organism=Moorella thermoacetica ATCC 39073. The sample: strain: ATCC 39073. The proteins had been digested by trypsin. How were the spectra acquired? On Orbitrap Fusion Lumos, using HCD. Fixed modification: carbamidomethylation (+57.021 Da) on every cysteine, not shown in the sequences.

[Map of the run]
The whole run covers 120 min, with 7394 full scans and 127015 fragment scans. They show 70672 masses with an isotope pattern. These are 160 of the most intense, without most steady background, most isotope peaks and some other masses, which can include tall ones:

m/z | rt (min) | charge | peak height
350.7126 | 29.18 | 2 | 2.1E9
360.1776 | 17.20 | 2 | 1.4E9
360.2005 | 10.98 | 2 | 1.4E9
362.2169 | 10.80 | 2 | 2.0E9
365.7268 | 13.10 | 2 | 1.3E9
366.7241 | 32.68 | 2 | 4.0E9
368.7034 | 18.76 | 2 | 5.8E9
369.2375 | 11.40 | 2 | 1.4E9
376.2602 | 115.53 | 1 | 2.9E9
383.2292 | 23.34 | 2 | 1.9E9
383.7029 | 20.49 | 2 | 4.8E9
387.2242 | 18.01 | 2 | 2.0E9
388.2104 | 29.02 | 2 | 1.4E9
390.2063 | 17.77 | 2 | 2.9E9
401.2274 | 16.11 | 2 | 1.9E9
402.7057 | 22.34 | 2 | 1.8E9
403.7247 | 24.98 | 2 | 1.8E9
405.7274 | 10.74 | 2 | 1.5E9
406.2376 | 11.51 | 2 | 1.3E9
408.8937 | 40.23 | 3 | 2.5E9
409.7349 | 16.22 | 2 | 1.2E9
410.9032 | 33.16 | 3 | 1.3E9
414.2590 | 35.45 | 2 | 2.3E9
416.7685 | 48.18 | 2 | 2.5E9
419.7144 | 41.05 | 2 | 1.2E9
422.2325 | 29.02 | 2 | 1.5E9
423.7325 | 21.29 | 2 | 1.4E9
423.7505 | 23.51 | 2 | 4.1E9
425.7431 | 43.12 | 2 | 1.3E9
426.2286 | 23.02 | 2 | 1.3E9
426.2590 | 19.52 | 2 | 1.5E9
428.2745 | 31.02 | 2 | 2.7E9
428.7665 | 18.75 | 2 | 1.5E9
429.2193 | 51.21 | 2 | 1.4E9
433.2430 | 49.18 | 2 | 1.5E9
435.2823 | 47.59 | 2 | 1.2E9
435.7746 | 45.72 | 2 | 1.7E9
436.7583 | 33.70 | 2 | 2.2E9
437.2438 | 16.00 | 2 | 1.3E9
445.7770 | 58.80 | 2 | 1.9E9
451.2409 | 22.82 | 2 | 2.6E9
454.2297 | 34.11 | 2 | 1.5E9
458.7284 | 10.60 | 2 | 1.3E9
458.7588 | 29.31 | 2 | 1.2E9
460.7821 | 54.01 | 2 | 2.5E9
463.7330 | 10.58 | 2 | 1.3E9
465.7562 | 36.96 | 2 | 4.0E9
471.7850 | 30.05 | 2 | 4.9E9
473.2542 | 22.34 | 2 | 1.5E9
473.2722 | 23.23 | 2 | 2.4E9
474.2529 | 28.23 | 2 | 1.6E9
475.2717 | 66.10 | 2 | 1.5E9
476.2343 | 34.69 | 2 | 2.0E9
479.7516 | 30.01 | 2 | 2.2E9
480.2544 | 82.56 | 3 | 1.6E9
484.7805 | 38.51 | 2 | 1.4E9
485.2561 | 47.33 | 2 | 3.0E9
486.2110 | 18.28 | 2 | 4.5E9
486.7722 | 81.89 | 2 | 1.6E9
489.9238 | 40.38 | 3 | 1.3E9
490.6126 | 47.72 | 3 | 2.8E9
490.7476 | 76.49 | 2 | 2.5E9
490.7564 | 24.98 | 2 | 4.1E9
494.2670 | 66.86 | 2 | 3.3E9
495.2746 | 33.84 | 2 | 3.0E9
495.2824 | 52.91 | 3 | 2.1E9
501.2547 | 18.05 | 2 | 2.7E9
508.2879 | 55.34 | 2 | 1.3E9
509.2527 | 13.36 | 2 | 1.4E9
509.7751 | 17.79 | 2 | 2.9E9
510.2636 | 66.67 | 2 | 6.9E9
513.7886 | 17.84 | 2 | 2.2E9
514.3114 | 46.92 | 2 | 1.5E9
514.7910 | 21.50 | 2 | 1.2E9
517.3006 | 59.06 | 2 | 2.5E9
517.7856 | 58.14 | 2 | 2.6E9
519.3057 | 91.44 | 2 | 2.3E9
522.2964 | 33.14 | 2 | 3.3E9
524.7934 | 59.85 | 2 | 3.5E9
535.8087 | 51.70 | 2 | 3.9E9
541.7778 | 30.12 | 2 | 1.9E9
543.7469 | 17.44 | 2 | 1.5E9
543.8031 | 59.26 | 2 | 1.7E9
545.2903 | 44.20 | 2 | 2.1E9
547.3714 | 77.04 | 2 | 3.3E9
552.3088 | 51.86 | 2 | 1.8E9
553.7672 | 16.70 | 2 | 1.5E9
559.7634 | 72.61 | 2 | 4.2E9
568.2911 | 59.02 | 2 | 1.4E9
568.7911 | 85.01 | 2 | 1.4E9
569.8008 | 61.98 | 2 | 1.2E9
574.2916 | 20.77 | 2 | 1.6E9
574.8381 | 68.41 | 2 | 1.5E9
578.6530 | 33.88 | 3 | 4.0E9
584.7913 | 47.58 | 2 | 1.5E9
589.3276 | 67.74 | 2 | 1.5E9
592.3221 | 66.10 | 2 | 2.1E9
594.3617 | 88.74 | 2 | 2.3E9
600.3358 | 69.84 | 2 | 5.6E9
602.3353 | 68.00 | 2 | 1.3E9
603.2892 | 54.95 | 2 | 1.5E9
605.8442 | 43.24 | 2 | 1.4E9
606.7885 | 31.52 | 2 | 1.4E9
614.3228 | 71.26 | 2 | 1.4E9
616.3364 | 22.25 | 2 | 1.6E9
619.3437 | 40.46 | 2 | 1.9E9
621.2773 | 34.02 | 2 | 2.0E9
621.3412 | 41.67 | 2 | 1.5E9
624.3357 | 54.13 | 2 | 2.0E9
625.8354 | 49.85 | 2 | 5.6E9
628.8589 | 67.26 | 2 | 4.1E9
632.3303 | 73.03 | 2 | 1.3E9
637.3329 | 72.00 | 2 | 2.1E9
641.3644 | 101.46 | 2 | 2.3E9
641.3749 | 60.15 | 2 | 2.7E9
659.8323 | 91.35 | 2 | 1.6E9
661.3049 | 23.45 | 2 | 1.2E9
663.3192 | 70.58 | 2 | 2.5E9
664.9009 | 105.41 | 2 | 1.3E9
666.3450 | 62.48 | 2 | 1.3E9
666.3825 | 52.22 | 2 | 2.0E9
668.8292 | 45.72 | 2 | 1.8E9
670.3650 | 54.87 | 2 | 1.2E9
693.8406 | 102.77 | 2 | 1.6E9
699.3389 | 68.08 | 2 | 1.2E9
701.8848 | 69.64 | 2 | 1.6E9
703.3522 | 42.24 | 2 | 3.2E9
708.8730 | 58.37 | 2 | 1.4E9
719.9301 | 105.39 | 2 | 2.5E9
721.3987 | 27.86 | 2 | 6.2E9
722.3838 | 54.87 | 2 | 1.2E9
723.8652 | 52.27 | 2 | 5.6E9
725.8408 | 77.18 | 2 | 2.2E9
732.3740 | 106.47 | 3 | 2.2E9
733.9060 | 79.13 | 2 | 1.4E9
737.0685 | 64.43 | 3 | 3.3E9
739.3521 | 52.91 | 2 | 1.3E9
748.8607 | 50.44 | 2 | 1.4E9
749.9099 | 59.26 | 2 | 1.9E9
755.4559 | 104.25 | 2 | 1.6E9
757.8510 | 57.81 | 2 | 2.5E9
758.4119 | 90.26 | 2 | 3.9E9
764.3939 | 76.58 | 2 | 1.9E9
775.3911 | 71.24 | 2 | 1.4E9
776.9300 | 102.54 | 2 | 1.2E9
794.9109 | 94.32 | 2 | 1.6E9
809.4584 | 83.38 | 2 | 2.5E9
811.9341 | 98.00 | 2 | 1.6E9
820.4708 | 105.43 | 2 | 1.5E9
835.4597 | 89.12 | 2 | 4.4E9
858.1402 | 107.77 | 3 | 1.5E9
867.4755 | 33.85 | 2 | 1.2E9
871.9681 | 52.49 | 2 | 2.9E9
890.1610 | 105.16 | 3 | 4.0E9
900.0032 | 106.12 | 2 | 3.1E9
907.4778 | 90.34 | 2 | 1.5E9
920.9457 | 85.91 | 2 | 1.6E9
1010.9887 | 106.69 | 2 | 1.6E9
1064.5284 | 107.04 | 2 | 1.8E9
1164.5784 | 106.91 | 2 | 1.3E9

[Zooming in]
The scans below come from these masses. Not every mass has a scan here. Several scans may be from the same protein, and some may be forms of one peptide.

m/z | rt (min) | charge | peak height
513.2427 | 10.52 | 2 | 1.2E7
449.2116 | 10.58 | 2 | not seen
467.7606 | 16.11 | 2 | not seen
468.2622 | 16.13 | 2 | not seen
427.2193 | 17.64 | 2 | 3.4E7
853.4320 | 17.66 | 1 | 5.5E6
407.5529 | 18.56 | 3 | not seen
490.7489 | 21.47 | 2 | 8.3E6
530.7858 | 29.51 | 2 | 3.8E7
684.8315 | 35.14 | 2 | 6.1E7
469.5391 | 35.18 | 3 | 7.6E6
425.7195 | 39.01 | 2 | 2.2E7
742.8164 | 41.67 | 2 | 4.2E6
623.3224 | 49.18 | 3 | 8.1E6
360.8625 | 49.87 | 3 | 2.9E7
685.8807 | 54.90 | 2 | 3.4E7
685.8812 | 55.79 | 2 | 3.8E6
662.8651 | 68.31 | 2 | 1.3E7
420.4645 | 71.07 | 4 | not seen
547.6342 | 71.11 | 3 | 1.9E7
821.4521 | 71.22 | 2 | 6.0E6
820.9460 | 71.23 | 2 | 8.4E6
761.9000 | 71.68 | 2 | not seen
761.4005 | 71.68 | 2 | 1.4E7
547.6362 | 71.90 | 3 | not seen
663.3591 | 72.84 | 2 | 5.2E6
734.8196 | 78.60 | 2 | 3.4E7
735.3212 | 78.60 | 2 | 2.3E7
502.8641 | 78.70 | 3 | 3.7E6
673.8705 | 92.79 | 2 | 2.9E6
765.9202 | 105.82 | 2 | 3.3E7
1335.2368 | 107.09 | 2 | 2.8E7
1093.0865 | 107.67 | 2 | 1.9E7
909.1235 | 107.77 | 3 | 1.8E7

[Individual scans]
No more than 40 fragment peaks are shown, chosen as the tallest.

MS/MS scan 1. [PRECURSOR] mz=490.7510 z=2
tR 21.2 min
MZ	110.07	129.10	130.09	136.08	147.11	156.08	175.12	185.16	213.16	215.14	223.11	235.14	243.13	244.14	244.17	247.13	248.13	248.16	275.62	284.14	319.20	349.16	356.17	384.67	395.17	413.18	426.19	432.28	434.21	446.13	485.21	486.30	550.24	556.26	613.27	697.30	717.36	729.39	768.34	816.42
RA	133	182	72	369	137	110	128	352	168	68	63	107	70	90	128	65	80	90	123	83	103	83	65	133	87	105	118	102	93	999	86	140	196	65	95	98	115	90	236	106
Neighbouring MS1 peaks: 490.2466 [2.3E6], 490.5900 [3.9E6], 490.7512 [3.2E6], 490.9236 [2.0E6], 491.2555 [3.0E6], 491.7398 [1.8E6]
Interpreted peaks:
110.07	immonium H
156.08	y1
185.16	a2
213.16	b2
275.62	y5++
284.14	y3
349.16	y6++
356.17	AFH internal
384.67	y7++
395.17	y4-H2O
413.18	y4
434.21	y8++
485.21	AFHE internal
550.24	y5
697.30	y6
768.34	y7
Peptide: LVAFHEAGH
Posterior probability: 99%
Other possibilities: none close
From: ATP-dependent zinc metalloprotease FtsH (ftsH, Q2RM95)

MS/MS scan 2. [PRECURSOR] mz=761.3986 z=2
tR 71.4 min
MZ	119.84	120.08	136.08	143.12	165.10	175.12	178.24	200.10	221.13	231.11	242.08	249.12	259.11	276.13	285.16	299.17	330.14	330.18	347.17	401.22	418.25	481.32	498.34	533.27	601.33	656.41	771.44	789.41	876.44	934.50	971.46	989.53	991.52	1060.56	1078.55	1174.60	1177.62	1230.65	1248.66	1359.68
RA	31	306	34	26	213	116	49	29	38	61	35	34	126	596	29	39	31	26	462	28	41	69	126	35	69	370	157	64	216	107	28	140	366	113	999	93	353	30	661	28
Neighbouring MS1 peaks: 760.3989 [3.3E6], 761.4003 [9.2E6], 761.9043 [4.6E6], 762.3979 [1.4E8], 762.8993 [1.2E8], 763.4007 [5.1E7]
Interpreted peaks:
120.08	immonium F
175.12	y1
221.13	a2
231.11	b2-H2O
249.12	b2
285.16	VNA internal
299.17	NAL internal
330.18	b3-H2O
533.27	b5
601.33	y5
789.41	y7
876.44	y8
989.53	y9
1060.56	y10
1174.60	y11
Peptide: FTVNALSSTPLTDR
Posterior probability: 99%
Other possibilities: none close
From: ATP-dependent zinc metalloprotease FtsH (ftsH, Q2RM95)
Further peaks fit a co-eluting peptide: FQAVSGYDGTPLLR, 2+, precursor 762.40. Ions: b2 276.13, b3 347.17, y4 498.34, y6 656.41, y7 771.44, y8 934.50, y9 991.52, y10 1078.55, y11 1177.62, y12 1248.66

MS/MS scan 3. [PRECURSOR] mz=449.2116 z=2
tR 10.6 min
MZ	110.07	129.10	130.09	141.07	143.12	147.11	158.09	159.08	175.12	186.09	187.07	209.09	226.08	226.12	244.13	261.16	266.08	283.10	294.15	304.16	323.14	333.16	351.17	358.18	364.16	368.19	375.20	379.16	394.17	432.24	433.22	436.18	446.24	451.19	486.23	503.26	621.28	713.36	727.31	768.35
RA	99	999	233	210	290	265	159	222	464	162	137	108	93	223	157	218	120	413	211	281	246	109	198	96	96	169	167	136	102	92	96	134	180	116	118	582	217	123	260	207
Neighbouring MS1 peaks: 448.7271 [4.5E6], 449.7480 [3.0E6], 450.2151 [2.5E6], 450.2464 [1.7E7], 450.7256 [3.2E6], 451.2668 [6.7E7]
Interpreted peaks:
110.07	immonium H
143.12	a2
158.09	y1-NH3
175.12	y1
304.16	y2
364.16	y7++
727.31	y7
Peptide: GLGGGHDER
Posterior probability: 60%
Other possibilities: none close
From: ATP-dependent zinc metalloprotease FtsH (ftsH, Q2RM95), if the peptide is right

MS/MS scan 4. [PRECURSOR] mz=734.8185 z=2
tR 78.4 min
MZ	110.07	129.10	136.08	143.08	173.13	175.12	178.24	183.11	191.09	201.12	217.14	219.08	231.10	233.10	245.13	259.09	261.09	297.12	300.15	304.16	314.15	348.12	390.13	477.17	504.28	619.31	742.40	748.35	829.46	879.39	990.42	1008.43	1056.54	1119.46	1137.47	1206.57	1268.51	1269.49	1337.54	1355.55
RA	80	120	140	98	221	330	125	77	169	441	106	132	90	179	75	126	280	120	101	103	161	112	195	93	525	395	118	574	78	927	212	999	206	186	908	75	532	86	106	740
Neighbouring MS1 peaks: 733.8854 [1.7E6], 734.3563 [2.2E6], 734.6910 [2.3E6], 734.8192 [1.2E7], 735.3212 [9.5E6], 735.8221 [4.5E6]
Interpreted peaks:
173.13	a2
175.12	y1
183.11	b2-H2O
191.09	SM-CO internal
201.12	b2
219.08	SM internal
231.10	EE-CO internal
233.10	ME-CO internal
259.09	EE internal
261.09	ME internal
304.16	y2
314.15	b3-H2O
348.12	SME internal
390.13	MEE internal
477.17	SMEE internal
504.28	y4
619.31	y5
748.35	y6
879.39	y7
990.42	y8-H2O
1008.43	y8
1119.46	y9-H2O
1137.47	y9
1268.51	y10
1337.54	y11-H2O
1355.55	y11
Peptide: ISMEEMEDSIER
Posterior probability: 99%
Other possibilities: none close
From: ATP-dependent zinc metalloprotease FtsH (ftsH, Q2RM95)

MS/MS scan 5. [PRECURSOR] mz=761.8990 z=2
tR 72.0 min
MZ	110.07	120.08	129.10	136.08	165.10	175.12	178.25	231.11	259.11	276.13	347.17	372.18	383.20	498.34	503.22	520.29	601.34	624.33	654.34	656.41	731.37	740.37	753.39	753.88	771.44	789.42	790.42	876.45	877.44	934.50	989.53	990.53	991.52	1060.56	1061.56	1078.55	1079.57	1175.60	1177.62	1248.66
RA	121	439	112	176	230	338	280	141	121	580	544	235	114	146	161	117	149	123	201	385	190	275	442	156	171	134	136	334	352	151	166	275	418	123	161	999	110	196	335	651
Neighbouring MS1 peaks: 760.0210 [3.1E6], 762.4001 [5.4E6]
Interpreted peaks:
120.08	immonium F
175.12	y1
231.11	b2-H2O
601.34	y5
789.42	y7
790.42	y7 iso1
876.45	y8
877.44	y8 iso1
989.53	y9
990.53	y9 iso1
1060.56	y10
1061.56	y10 iso1
Peptide: FTVNALSSTPLTDR at M+1
Posterior probability: 55%
Other possibilities: FTVN[+0.9840]ALSSTPLTDR - 35%
From: ATP-dependent zinc metalloprotease FtsH (ftsH, Q2RM95)

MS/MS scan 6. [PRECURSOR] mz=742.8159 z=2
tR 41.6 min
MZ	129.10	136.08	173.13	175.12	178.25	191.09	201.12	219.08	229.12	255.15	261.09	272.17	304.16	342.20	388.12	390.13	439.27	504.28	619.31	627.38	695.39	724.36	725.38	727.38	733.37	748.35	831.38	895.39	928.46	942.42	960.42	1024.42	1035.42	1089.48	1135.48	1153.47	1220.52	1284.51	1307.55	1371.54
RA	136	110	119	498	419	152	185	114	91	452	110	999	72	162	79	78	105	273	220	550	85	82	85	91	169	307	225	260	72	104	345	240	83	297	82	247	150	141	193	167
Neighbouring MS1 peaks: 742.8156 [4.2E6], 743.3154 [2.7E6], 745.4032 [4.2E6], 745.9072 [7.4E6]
Compared with scan 4, this peptide measures about 15.99 Da heavier. Recurring here: scan 4's b2, y1, y2, y4, y5 and y6. Moved by the same mass: scan 4's y7 to 895.39, y8 to 1024.42, y9 to 1153.47, y10 to 1284.51, y11 to 1371.54.
Interpreted peaks:
173.13	a2
175.12	y1
201.12	b2
304.16	y2
390.13	MEE internal
504.28	y4
619.31	y5
748.35	y6
895.39	y7
960.42	y8-CH4SO
1024.42	y8
1089.48	y9-CH4SO
1153.47	y9
1220.52	y10-CH4SO
1284.51	y10
1307.55	y11-CH4SO
1371.54	y11
Peptide: ISMEEM[+15.9949]EDSIER
Posterior probability: 99%
Other possibilities: none close
From: ATP-dependent zinc metalloprotease FtsH (ftsH, Q2RM95)

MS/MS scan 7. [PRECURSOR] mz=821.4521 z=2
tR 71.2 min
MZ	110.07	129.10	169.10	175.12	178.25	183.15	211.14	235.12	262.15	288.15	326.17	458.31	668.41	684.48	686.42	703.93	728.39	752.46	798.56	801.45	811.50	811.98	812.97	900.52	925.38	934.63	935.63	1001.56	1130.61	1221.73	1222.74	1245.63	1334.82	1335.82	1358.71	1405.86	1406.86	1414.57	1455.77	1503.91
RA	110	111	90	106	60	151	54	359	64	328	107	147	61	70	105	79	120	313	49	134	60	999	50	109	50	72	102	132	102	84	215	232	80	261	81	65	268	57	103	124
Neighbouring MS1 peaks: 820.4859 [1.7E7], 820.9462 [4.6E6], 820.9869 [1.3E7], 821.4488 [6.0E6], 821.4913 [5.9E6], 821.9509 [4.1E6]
Interpreted peaks:
169.10	b2-NH3
175.12	y1
326.17	PLD internal
458.31	y4
668.41	y6-H2O
686.42	y6
728.39	y13++
801.45	y7
900.52	y8
1001.56	y9
1130.61	y10
1245.63	y11
1358.71	y12
1455.77	y13
Peptide: GKPLDETVDLDVLAR at M+1
Posterior probability: 99%
Other possibilities: none close
From: ATP-dependent zinc metalloprotease FtsH (ftsH, Q2RM95)

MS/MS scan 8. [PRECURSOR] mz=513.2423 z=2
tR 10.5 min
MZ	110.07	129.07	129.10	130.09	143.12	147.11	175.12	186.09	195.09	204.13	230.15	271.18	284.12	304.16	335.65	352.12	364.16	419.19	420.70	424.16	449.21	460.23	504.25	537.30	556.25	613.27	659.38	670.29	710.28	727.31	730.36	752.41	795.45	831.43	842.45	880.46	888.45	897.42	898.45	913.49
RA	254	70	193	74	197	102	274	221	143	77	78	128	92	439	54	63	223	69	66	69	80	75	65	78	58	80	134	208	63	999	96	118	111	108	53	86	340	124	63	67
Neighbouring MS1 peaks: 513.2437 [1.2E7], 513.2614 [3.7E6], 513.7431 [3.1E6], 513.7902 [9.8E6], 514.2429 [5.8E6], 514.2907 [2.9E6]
Interpreted peaks:
110.07	immonium H
129.07	b2
175.12	y1
186.09	b3
195.09	GH internal
304.16	y2
335.65	y6++
364.16	y7++
419.19	y3
420.70	y8++
449.21	y9++
556.25	y4
613.27	y5
670.29	y6
710.28	y7-NH3
727.31	y7
897.42	y9
Peptide: GAGLGGGHDER
Posterior probability: 99%
Other possibilities: none close
From: ATP-dependent zinc metalloprotease FtsH (ftsH, Q2RM95)
Further peaks fit a co-eluting peptide: LAARPENAGK, 2+, precursor 513.79. Ions: y1 147.11, y2 204.13, b7 752.41, y8 842.45, b9 880.46, y9 913.49

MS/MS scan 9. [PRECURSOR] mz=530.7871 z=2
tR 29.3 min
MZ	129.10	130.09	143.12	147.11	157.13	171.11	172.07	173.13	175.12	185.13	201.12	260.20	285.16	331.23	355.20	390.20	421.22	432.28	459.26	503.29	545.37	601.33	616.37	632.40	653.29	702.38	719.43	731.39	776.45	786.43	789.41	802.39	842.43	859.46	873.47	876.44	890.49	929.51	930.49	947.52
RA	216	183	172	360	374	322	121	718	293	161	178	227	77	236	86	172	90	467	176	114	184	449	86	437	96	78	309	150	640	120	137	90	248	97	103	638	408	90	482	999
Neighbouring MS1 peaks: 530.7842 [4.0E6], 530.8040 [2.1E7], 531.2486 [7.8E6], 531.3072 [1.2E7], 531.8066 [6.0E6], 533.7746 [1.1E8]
Compared with scan 2, the neutral mass is about 461.22 Da lighter. Shared peaks include that scan's y1, y5, y7 and y8.
Interpreted peaks:
157.13	a2
175.12	y1
185.13	b2
601.33	y5
702.38	y6
789.41	y7
876.44	y8
Peptide: ALSSTPLTDR
Posterior probability: 95%
Other possibilities: none close
From: ATP-dependent zinc metalloprotease FtsH (ftsH, Q2RM95)
Further peaks fit a co-eluting peptide: TVQDLINEK, 2+, precursor 530.29. Ions: y1 147.11, b2 201.12, y3 390.20, y4 503.29, y6 731.39, y7 859.46

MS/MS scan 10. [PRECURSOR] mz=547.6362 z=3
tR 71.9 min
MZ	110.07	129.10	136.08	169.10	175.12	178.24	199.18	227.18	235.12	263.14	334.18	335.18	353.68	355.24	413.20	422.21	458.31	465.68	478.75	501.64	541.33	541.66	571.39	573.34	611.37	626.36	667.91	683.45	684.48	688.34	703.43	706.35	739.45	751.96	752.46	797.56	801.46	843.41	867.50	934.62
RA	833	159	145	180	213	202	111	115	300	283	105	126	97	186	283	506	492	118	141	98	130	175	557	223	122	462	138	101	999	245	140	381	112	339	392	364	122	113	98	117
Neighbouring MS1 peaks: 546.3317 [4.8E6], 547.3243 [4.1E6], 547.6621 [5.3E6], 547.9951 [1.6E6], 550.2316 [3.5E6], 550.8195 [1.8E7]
Interpreted peaks:
169.10	b2-NH3
175.12	y1
458.31	y4
573.34	y5
801.46	y7
Peptide: GKPLDETVDLDVLAR
Posterior probability: 90%
Other possibilities: none close
From: ATP-dependent zinc metalloprotease FtsH (ftsH, Q2RM95)
Further peaks fit a co-eluting peptide: HPAIGTEHILLGILR, 3+, precursor 547.33. Ions: b2 235.12, y5 571.39, y6 684.48, b7 706.35, y7 797.56, b8 843.41, y8 934.62

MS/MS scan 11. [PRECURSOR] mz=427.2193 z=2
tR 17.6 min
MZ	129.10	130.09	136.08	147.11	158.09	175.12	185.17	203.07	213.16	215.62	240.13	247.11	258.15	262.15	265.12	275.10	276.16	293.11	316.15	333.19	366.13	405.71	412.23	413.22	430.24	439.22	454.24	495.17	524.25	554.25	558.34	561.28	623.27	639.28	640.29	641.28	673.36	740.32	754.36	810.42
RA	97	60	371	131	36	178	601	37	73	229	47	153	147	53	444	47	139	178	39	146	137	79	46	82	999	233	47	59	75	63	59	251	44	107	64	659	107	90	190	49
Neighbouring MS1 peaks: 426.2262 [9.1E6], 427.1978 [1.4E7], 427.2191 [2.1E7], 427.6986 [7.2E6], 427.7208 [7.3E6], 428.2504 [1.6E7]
Interpreted peaks:
129.10	y1-H2O
130.09	y1-NH3
136.08	immonium Y
147.11	y1
185.17	a2
203.07	SD internal
213.16	b2
258.15	y2-H2O
265.12	YE-CO internal
275.10	YE-H2O internal
276.16	y2
293.11	YE internal
316.15	ISD internal
366.13	SDY internal
439.22	y3
495.17	SDYE internal
554.25	y4
623.27	y5-H2O
641.28	y5
754.36	y6
Peptide: VISDYEK
Posterior probability: 99%
Other possibilities: none close
From: ATP-dependent zinc metalloprotease FtsH (ftsH, Q2RM95)

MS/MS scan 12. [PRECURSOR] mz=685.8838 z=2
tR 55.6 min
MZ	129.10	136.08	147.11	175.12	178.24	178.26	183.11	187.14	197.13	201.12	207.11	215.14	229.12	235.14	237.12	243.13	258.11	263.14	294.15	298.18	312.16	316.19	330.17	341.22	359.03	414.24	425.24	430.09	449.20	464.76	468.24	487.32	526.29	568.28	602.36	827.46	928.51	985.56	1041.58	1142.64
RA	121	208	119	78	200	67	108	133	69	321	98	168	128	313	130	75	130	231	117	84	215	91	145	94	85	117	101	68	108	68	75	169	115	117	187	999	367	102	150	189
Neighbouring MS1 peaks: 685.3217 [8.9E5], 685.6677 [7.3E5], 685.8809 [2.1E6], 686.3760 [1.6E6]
Interpreted peaks:
129.10	y1-H2O
147.11	y1
187.14	TL-CO internal
197.13	TL-H2O internal
201.12	a2
215.14	TL internal
229.12	b2
298.18	TLT-H2O internal
312.16	b3-H2O
316.19	TLT internal
330.17	b3
341.22	NII internal
414.24	y7++
425.24	b4-H2O
464.76	y8++
487.32	y4
526.29	b5-H2O
602.36	y5
827.46	y7
928.51	y8
1142.64	y10
Peptide: EVTLTPQDNIIK
Posterior probability: 99%
Other possibilities: none close
From: ATP-dependent zinc metalloprotease FtsH (ftsH, Q2RM95)

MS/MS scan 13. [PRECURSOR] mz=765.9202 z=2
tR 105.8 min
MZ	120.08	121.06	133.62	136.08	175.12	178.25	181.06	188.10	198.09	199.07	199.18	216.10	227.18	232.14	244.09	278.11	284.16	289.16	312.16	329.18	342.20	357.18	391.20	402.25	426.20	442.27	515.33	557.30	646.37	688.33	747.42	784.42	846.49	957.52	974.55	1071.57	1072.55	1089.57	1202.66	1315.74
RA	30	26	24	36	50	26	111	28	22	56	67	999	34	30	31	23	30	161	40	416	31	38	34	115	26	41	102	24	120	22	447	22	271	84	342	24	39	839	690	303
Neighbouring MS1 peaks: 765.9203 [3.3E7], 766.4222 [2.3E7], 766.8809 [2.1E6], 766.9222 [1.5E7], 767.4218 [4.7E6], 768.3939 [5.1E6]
Interpreted peaks:
175.12	y1
188.10	a2
198.09	b2-H2O
199.07	b2-NH3
199.18	II-CO internal
216.10	b2
227.18	II internal
232.14	y2
244.09	DQ internal
289.16	y3
312.16	b3-NH3
329.18	b3
342.20	IID internal
357.18	IDQ internal
402.25	y4
442.27	b4
515.33	y5
646.37	y6
747.42	y7
784.42	b7
846.49	y8
957.52	y9-NH3
974.55	y9
1071.57	y10-H2O
1072.55	y10-NH3
1089.57	y10
1202.66	y11
1315.74	y12
Peptide: SQIIDQVTMLLGGR
Posterior probability: 99%
Other possibilities: none close
From: ATP-dependent zinc metalloprotease FtsH (ftsH, Q2RM95)

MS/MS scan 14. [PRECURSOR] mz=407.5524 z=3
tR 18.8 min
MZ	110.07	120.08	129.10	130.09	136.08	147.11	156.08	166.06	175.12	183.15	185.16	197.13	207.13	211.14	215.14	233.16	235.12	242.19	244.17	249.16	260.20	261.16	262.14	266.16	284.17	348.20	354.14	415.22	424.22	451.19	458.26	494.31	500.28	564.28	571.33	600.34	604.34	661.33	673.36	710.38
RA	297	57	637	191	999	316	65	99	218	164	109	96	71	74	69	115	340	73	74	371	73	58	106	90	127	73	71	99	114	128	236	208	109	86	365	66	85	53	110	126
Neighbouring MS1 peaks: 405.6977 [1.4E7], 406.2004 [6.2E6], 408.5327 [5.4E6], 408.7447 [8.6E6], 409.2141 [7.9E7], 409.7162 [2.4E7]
Interpreted peaks:
110.07	immonium H
129.10	y1-H2O
130.09	y1-NH3
136.08	immonium Y
147.11	y1
183.15	LP-CO internal
207.13	PH-CO internal
211.14	LP internal
235.12	PH internal
249.16	a2
266.16	y2-H2O
284.17	y2
348.20	LPH internal
354.14	HTD internal
415.22	y7-H2O++
424.22	y7++
451.19	PHTD internal
494.31	y4
661.33	PHTDPL internal
710.38	y6
Peptide: YLPHTDPLHK
Posterior probability: 99%
Other possibilities: none close
From: ATP-dependent zinc metalloprotease FtsH (ftsH, Q2RM95)

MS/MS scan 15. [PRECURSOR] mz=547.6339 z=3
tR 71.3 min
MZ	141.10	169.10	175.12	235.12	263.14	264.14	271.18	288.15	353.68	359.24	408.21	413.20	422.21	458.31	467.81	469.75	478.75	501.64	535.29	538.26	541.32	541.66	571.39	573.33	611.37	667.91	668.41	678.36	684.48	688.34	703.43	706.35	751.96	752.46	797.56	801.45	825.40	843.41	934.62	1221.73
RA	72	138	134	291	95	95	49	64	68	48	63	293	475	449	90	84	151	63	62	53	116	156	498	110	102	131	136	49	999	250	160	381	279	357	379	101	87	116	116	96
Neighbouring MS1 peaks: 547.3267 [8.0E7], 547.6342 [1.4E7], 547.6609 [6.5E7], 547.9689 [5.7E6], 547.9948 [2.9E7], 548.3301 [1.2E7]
The same precursor as scan 10. Shared peaks include that scan's y1, y4, y5 and y7.
Interpreted peaks:
169.10	b2-NH3
175.12	y1
359.24	y3
458.31	y4
573.33	y5
668.41	y6-H2O
801.45	y7
Peptide: GKPLDETVDLDVLAR
Posterior probability: 90%
Other possibilities: none close
From: ATP-dependent zinc metalloprotease FtsH (ftsH, Q2RM95)
Further peaks fit a co-eluting peptide: HPAIGTEHILLGILR, 3+, precursor 547.33. Ions: b2 235.12, y5 571.39, y6 684.48, b7 706.35, y7 797.56, b8 843.41, y8 934.62, y11 1221.73

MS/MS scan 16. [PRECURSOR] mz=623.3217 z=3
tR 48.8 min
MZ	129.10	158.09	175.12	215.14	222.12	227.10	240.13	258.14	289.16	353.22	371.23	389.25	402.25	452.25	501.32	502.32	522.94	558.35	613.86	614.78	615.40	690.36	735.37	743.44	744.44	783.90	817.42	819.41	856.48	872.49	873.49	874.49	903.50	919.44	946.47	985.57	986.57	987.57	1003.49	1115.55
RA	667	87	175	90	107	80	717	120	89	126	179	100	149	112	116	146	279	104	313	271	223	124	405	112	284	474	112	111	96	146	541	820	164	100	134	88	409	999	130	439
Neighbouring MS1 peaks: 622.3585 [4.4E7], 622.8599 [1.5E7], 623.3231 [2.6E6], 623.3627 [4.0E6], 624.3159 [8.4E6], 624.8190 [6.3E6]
Interpreted peaks:
158.09	y1-NH3
175.12	y1
389.25	y3
452.25	b9-H2O++
522.94	y13+++
690.36	y5
735.37	y12++
783.90	y13++
819.41	y6
903.50	b9-H2O
1115.55	y9
Peptide: LSTPPEKPAQEWDLTR
Posterior probability: 90%
Other possibilities: none close
From: ATP-dependent zinc metalloprotease FtsH (ftsH, Q2RM95)
Further peaks fit a co-eluting peptide: EKIEELVLNR, 2+, precursor 621.86. Ions: b2 258.14, y2 289.16, b3 371.23, y3 402.25, y6 743.44, y7 872.49, y8 985.57

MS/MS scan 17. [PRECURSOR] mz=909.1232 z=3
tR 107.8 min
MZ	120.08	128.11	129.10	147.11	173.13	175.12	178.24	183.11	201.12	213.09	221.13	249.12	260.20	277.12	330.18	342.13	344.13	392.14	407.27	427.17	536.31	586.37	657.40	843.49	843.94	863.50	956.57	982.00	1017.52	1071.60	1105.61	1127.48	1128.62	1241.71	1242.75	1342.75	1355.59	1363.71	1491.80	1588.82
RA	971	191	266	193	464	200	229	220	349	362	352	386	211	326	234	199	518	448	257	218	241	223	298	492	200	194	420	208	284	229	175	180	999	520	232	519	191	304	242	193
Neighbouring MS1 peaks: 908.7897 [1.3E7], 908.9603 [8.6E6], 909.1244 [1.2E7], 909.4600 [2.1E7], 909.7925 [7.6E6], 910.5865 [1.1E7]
Interpreted peaks:
120.08	immonium F
129.10	y1-H2O
147.11	y1
173.13	a2
183.11	b2-H2O
201.12	b2
260.20	y2
330.18	b3-H2O
392.14	FED internal
407.27	y3
536.31	y4
982.00	y17++
1017.52	y18++
1105.61	y9
1363.71	y11
1491.80	y12
Peptide: VTFEDVAGADEVKEELEEVVEFLK at M+1
Posterior probability: 90%
Other possibilities: none close
From: ATP-dependent zinc metalloprotease FtsH (ftsH, Q2RM95)

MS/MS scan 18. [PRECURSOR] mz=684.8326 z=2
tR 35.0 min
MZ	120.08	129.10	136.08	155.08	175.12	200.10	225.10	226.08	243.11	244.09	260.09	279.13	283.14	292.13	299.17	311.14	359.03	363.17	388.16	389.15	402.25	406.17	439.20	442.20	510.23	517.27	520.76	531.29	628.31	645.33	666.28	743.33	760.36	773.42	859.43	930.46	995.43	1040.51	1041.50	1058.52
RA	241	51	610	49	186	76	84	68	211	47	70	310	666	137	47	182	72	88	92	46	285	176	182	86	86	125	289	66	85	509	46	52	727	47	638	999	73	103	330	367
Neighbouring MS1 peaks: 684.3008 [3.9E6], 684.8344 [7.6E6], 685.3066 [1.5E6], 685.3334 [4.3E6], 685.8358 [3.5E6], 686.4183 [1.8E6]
Interpreted peaks:
120.08	immonium F
136.08	immonium Y
175.12	y1
200.10	QA internal
244.09	DQ internal
283.14	a2
292.13	YQ internal
299.17	QAV internal
311.14	b2
363.17	YQA internal
402.25	y3
439.20	b3
510.23	b4
517.27	y4
520.76	y9-H2O++
628.31	y5-NH3
645.33	y5
743.33	y6-NH3
760.36	y6
859.43	y7
930.46	y8
1040.51	y9-H2O
1041.50	y9-NH3
1058.52	y9
Peptide: FYQAVDQDQVR
Posterior probability: 99%
Other possibilities: none close
From: ATP-dependent zinc metalloprotease FtsH (ftsH, Q2RM95)

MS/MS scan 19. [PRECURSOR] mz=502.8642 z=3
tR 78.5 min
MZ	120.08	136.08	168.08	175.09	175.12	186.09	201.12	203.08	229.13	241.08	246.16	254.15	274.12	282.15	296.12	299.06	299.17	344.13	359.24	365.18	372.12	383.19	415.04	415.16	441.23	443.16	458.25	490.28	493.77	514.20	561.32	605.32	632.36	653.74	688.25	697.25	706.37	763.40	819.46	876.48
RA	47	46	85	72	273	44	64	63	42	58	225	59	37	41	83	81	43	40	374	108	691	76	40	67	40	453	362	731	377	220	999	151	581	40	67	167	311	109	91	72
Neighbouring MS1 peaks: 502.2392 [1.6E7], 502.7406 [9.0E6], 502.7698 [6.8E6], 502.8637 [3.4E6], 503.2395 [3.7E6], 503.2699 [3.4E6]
Interpreted peaks:
175.12	y1
201.12	b2
653.74	y10++
688.25	y11-H2O++
697.25	y11++
Peptide: ISMEEMEDSIER, carrying a calcium ion in place of two protons (+37.947 Da) at an undetermined site
Posterior probability: 30%
Other possibilities: none close
From: ATP-dependent zinc metalloprotease FtsH (ftsH, Q2RM95), if the peptide is right

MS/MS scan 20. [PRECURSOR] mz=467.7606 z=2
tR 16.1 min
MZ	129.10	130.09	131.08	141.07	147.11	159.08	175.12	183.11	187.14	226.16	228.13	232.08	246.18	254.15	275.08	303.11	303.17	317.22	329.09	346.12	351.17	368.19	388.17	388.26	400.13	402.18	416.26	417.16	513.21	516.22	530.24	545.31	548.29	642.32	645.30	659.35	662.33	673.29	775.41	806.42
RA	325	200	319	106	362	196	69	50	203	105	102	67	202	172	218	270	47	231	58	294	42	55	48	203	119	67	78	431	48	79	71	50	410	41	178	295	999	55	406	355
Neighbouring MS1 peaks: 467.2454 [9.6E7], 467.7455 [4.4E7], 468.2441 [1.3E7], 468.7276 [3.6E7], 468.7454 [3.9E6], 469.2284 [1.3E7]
Interpreted peaks:
175.12	y1
416.26	y4
545.31	y5
642.32	y6-NH3
659.35	y6
806.42	y7
Peptide: KFNELGAR
Posterior probability: 90%
Other possibilities: none close
From: ATP-dependent zinc metalloprotease FtsH (ftsH, Q2RM95)
Further peaks fit a co-eluting peptide: GTLNCAAVK, 2+, precursor 467.24. Ions: y1 147.11, b2 159.08, y2 246.18, y3 317.22, y4 388.26, y5 548.29, y6 662.33, y7 775.41

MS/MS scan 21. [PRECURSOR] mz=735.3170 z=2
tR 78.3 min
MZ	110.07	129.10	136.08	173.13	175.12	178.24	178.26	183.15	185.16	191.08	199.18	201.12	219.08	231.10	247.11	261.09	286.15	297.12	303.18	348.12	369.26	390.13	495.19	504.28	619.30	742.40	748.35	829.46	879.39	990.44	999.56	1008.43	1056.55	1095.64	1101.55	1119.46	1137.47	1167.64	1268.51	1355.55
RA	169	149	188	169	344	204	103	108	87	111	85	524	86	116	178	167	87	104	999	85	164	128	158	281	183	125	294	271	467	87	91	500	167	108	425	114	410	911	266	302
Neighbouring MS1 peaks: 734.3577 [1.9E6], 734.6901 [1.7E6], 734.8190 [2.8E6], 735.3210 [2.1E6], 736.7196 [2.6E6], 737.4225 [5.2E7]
Interpreted peaks:
173.13	a2
175.12	y1
191.08	SM-CO internal
201.12	b2
219.08	SM internal
261.09	ME internal
286.15	y2-H2O
348.12	SME internal
390.13	MEE internal
504.28	y4
619.30	y5
748.35	y6
879.39	y7
1008.43	y8
1119.46	y9-H2O
1137.47	y9
1268.51	y10
1355.55	y11
Peptide: ISMEEMEDSIER at M+1
Posterior probability: 99%
Other possibilities: none close
From: ATP-dependent zinc metalloprotease FtsH (ftsH, Q2RM95)

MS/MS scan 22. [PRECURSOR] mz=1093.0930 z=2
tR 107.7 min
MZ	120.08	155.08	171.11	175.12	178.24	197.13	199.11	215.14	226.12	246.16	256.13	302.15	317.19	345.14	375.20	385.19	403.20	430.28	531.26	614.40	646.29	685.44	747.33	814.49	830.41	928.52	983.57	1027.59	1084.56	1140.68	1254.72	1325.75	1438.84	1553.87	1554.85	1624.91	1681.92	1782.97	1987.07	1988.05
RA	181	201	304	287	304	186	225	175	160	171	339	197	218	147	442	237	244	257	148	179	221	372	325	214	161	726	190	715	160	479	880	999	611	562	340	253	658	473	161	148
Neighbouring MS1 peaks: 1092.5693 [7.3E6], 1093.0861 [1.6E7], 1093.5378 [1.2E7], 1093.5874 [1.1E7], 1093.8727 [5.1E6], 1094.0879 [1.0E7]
Interpreted peaks:
120.08	immonium F
155.08	PG internal
171.11	a2
175.12	y1
199.11	b2
246.16	y2
256.13	b3
302.15	PGF internal
317.19	y3
345.14	TGAD internal
375.20	a4
385.19	b4-H2O
403.20	b4
430.28	y4
531.26	PGFTGA internal
614.40	y6
685.44	y7
747.33	b8
814.49	y8
928.52	y9
1027.59	y10
1084.56	precursor-NH3++
1140.68	y11
1254.72	y12
1325.75	y13
1438.84	y14
1553.87	y15
1624.91	y16
1681.92	y17
1782.97	y18
1987.07	y20
Peptide: TPGFTGADLANLVNEAALLAAR
Posterior probability: 90%
Other possibilities: none close
From: ATP-dependent zinc metalloprotease FtsH (ftsH, Q2RM95)

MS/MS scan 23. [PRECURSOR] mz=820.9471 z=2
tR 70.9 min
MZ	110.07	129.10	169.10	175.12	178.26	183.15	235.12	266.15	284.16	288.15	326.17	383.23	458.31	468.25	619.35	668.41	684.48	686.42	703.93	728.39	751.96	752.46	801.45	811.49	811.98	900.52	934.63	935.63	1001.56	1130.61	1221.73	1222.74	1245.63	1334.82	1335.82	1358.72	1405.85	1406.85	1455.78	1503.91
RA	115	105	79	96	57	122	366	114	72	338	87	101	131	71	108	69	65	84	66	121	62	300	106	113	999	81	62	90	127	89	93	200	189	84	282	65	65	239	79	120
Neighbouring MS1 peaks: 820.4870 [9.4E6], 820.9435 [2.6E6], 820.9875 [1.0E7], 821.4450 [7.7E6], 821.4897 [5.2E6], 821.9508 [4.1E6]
The same neutral mass as scan 15, in a different charge state and at about the same time. Shared peaks include that scan's y1, y4 and y7.
Interpreted peaks:
169.10	b2-NH3
175.12	y1
266.15	b3-NH3
326.17	PLD internal
458.31	y4
668.41	y6-H2O
686.42	y6
728.39	y13++
801.45	y7
900.52	y8
1001.56	y9
1130.61	y10
1245.63	y11
1358.72	y12
1455.78	y13
Peptide: GKPLDETVDLDVLAR
Posterior probability: 99%
Other possibilities: none close
From: ATP-dependent zinc metalloprotease FtsH (ftsH, Q2RM95)

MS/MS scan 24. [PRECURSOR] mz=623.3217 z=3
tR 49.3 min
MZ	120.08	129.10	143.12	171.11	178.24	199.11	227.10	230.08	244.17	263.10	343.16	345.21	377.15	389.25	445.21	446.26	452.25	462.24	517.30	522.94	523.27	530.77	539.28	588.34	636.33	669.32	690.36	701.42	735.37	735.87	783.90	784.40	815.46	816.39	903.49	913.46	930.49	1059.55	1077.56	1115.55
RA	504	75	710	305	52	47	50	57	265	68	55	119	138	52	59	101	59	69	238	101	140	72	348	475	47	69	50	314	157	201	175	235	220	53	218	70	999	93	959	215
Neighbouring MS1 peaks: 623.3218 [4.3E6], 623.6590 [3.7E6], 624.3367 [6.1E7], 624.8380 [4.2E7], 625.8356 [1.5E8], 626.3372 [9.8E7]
The same precursor as scan 16 and at about the same time. Shared peaks include scan 16's y3, y5, y9, y12++, y13++ and y13+++.
Interpreted peaks:
389.25	y3
452.25	b9-H2O++
522.94	y13+++
523.27	y13+++ iso1
690.36	y5
735.37	y12++
735.87	y12++ iso1
783.90	y13++
784.40	y13++ iso1
903.49	b9-H2O
1115.55	y9
Peptide: LSTPPEKPAQEWDLTR
Posterior probability: 90%
Other possibilities: none close
From: ATP-dependent zinc metalloprotease FtsH (ftsH, Q2RM95)

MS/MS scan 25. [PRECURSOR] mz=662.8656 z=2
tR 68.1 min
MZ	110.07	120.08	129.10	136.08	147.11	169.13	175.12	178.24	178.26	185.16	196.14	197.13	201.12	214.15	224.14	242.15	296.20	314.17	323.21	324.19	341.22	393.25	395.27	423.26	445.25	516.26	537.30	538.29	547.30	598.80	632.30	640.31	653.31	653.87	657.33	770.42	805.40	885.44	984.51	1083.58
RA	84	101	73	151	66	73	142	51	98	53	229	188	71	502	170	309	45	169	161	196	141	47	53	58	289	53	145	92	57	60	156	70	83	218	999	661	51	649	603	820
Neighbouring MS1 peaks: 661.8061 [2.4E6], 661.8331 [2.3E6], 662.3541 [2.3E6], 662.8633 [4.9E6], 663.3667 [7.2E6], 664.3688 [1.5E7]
Interpreted peaks:
175.12	y1
214.15	a2
224.14	b2-H2O
242.15	b2
314.17	VVD internal
323.21	b3-H2O
324.19	b3-NH3
341.22	b3
423.26	b4-NH3
445.25	y4
537.30	b5-H2O
538.29	b5-NH3
640.31	y6-NH3
657.33	y6
770.42	y7
885.44	y8
984.51	y9
1083.58	y10
Peptide: QIVVDIPDVNGR
Posterior probability: 99%
Other possibilities: none close
From: ATP-dependent zinc metalloprotease FtsH (ftsH, Q2RM95)

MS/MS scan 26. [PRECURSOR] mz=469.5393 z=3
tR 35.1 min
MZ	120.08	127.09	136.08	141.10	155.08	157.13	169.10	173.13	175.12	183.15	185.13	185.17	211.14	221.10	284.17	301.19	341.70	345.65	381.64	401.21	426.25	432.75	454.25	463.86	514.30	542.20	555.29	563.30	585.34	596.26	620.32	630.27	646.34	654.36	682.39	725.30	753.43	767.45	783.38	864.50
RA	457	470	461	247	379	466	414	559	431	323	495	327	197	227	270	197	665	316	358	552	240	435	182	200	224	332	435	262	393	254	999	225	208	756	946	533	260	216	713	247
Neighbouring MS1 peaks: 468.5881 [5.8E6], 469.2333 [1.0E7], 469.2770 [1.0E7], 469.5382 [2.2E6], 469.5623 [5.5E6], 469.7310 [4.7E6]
Interpreted peaks:
120.08	immonium F
136.08	immonium Y
175.12	y1
463.86	precursor-NH3+++
630.27	y10++
Peptide: FYQAVDQDQVR, carrying a calcium ion in place of two protons (+37.947 Da) at an undetermined site
Posterior probability: 30%
Other possibilities: none close
From: ATP-dependent zinc metalloprotease FtsH (ftsH, Q2RM95), if the peptide is right

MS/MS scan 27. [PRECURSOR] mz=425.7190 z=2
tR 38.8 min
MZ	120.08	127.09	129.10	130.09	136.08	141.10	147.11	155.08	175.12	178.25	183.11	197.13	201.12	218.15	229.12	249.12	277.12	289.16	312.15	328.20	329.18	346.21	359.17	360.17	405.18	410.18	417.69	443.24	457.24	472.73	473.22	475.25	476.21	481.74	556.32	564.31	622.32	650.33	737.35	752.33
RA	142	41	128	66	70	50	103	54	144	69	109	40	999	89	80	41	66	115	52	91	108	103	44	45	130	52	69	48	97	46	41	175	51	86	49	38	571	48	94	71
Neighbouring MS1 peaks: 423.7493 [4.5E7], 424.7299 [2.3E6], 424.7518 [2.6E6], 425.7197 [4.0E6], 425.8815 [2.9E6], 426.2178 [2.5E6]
Interpreted peaks:
120.08	immonium F
129.10	y1-H2O
130.09	y1-NH3
147.11	y1
201.12	a2
218.15	y2
229.12	b2
249.12	FE-CO internal
277.12	FE internal
328.20	y3-H2O
329.18	y3-NH3
346.21	y3
405.18	FEQ internal
457.24	y4-H2O
475.25	y4
476.21	FEQA internal
622.32	y5
Peptide: DLFEQAK
Posterior probability: 90%
Other possibilities: none close
From: ATP-dependent zinc metalloprotease FtsH (ftsH, Q2RM95)

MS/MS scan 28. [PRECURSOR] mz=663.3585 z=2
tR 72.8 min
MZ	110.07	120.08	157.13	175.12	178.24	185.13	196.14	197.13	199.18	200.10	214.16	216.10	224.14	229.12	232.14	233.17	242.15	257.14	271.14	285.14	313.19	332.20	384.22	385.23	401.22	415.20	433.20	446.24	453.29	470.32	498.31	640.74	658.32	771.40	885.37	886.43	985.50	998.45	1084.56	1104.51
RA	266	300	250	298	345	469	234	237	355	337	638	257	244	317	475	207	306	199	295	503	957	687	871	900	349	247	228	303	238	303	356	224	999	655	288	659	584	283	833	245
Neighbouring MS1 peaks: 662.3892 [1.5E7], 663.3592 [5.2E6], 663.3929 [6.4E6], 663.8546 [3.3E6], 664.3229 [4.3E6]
Relative to scan 25, this peptide measures about 0.99 Da heavier. The peaks in common include scan 25's b2 and y1. Moved by the same mass: that scan's y4 to 446.24, y6 to 658.32, y7 to 771.40, y8 to 886.43, y9 to 985.50.
Interpreted peaks:
175.12	y1
214.16	a2
224.14	b2-H2O
232.14	y2
242.15	b2
446.24	y4
658.32	y6
771.40	y7
886.43	y8
985.50	y9
1084.56	y10
Peptide: QIVVDIPDVN[+0.9840]GR
Posterior probability: 98%
Other possibilities: none close
From: ATP-dependent zinc metalloprotease FtsH (ftsH, Q2RM95)

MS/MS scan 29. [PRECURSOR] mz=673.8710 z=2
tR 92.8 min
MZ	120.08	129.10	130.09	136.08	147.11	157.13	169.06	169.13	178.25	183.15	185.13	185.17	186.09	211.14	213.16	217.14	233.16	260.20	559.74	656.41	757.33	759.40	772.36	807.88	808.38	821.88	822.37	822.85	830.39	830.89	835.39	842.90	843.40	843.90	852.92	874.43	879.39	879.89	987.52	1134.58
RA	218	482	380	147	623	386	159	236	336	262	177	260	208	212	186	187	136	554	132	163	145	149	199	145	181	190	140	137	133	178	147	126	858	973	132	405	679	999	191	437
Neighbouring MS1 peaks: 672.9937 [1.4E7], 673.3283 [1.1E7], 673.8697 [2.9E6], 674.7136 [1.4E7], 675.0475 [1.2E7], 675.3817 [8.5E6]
Interpreted peaks:
120.08	immonium F
185.17	a2
213.16	b2
759.40	y7
874.43	y8
987.52	y9
1134.58	y10
Peptide: IVFIDEIDAVGR
Posterior probability: 85%
Other possibilities: none close
From: ATP-dependent zinc metalloprotease FtsH (ftsH, Q2RM95)

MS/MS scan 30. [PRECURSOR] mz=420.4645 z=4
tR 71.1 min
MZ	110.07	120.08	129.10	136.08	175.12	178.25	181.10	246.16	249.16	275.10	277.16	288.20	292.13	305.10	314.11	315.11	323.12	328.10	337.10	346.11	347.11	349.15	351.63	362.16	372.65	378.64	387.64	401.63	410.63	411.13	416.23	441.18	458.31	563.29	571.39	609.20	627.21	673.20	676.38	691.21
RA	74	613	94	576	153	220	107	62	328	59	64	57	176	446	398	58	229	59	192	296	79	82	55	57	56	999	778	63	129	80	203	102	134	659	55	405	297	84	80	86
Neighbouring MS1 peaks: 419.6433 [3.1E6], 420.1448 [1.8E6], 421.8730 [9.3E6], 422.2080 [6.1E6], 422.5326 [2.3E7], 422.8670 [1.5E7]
Interpreted peaks:
175.12	y1
246.16	y2
458.31	y4
Peptide: GKPLDETVDLDVLAR, carrying a calcium ion in place of two protons (+37.947 Da) at an undetermined site
Posterior probability: 40%
Other possibilities: DGQGQDFAVTTTVALR - 10%
From: ATP-dependent zinc metalloprotease FtsH (ftsH, Q2RM95), if the peptide is right

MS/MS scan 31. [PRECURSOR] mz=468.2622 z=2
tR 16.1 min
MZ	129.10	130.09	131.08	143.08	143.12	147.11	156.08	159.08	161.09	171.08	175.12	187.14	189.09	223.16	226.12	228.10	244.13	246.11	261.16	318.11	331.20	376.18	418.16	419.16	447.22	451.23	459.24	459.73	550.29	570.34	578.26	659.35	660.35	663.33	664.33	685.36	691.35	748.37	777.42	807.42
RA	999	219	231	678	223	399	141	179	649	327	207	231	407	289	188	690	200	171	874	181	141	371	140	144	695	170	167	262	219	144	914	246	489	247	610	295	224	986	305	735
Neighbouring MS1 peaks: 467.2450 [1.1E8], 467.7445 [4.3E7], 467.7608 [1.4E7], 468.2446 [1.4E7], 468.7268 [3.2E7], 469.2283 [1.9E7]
Interpreted peaks:
175.12	y1
459.24	precursor-NH3++
659.35	y6
660.35	y6 iso1
Peptide: KFNELGAR at M+1
Posterior probability: 45%
Other possibilities: none close
From: ATP-dependent zinc metalloprotease FtsH (ftsH, Q2RM95), if the peptide is right

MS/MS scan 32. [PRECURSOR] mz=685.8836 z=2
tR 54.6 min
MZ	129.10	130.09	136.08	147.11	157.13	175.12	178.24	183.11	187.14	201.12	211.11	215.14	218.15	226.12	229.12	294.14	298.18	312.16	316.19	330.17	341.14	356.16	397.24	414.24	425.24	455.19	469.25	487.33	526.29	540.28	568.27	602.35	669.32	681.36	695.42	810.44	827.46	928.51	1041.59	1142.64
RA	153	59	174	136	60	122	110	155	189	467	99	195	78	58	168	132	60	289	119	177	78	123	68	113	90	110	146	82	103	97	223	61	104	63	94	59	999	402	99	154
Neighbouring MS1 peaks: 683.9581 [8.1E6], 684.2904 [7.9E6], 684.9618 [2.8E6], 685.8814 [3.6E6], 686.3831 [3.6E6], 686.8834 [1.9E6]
The same precursor as scan 12. Recurring here: that scan's b3, y1, y4, y5, y7, y7++, y8 and y10.
Interpreted peaks:
129.10	y1-H2O
130.09	y1-NH3
147.11	y1
187.14	TL-CO internal
201.12	a2
211.11	b2-H2O
215.14	TL internal
226.12	PQ internal
229.12	b2
298.18	TLT-H2O internal
312.16	b3-H2O
316.19	TLT internal
330.17	b3
341.14	PQD internal
414.24	y7++
425.24	b4-H2O
455.19	PQDN internal
487.33	y4
526.29	b5-H2O
568.27	PQDNI internal
602.35	y5
681.36	PQDNII internal
827.46	y7
928.51	y8
1041.59	y9
1142.64	y10
Peptide: EVTLTPQDNIIK
Posterior probability: 99%
Other possibilities: none close
From: ATP-dependent zinc metalloprotease FtsH (ftsH, Q2RM95)

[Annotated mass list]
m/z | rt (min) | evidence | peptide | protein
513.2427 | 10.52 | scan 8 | GAGLGGGHDER | ftsH
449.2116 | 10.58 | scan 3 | GLGGGHDER (uncertain) | ftsH, if the peptide is right
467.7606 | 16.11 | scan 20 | KFNELGAR | ftsH
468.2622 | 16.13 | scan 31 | KFNELGAR at M+1 (only a guess) | ftsH, if the peptide is right
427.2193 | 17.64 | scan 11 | VISDYEK | ftsH
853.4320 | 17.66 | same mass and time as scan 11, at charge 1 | VISDYEK | ftsH
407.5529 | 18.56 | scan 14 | YLPHTDPLHK | ftsH
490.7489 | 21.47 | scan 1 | LVAFHEAGH | ftsH
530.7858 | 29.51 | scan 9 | ALSSTPLTDR | ftsH
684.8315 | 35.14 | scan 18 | FYQAVDQDQVR | ftsH
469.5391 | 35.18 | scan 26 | FYQAVDQDQVR + a calcium ion in place of two protons (+37.947 Da) (site open) (only a guess) | ftsH, if the peptide is right
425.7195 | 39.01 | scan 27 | DLFEQAK | ftsH
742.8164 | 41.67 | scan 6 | ISMEEM[+15.9949]EDSIER | ftsH
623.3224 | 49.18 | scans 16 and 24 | LSTPPEKPAQEWDLTR | ftsH
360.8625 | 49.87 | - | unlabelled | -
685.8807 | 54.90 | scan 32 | EVTLTPQDNIIK | ftsH
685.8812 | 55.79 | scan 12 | EVTLTPQDNIIK | ftsH
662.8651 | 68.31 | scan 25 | QIVVDIPDVNGR | ftsH
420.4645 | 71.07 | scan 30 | GKPLDETVDLDVLAR, carrying a calcium ion in place of two protons (+37.947 Da) at an undetermined site (only a guess) | ftsH, if the peptide is right
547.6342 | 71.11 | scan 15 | GKPLDETVDLDVLAR | ftsH
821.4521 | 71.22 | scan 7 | GKPLDETVDLDVLAR at M+1 | ftsH
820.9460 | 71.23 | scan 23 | GKPLDETVDLDVLAR | ftsH
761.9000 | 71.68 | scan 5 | FTVNALSSTPLTDR at M+1 (uncertain) | ftsH
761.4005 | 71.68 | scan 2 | FTVNALSSTPLTDR | ftsH
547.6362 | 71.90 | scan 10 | GKPLDETVDLDVLAR | ftsH
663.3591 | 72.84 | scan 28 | QIVVDIPDVN[+0.9840]GR | ftsH
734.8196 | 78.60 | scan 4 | ISMEEMEDSIER | ftsH
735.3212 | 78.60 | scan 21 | ISMEEMEDSIER at M+1 | ftsH
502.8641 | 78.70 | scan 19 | ISMEEMEDSIER plus a calcium ion in place of two protons (+37.947 Da), site not determined (only a guess) | ftsH, if the peptide is right
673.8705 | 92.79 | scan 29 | IVFIDEIDAVGR | ftsH
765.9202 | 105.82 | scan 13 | SQIIDQVTMLLGGR | ftsH
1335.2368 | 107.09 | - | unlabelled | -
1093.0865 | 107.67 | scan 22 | TPGFTGADLANLVNEAALLAAR | ftsH
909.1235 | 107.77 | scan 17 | VTFEDVAGADEVKEELEEVVEFLK at M+1 | ftsH

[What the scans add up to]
- Scans 1, 2, 4, 5, 6, 7, 8, 9, 10, 11, 12, 13, 14, 15, 16, 17, 18, 20, 21, 22, 23, 24, 25, 27, 28, 29 and 32: 18 peptides of ATP-dependent zinc metalloprotease FtsH (ftsH, Q2RM95). These scans cover residues 24-62, 73-86, 154-177, 181-188, 240-246, 252-263, 266-276, 321-332, 342-356, 358-379, 385-396, 407-413, 415-423, 429-438 and 465-478 of its 645 residues. Scans 3, 19, 26, 30 and 31 may belong here too.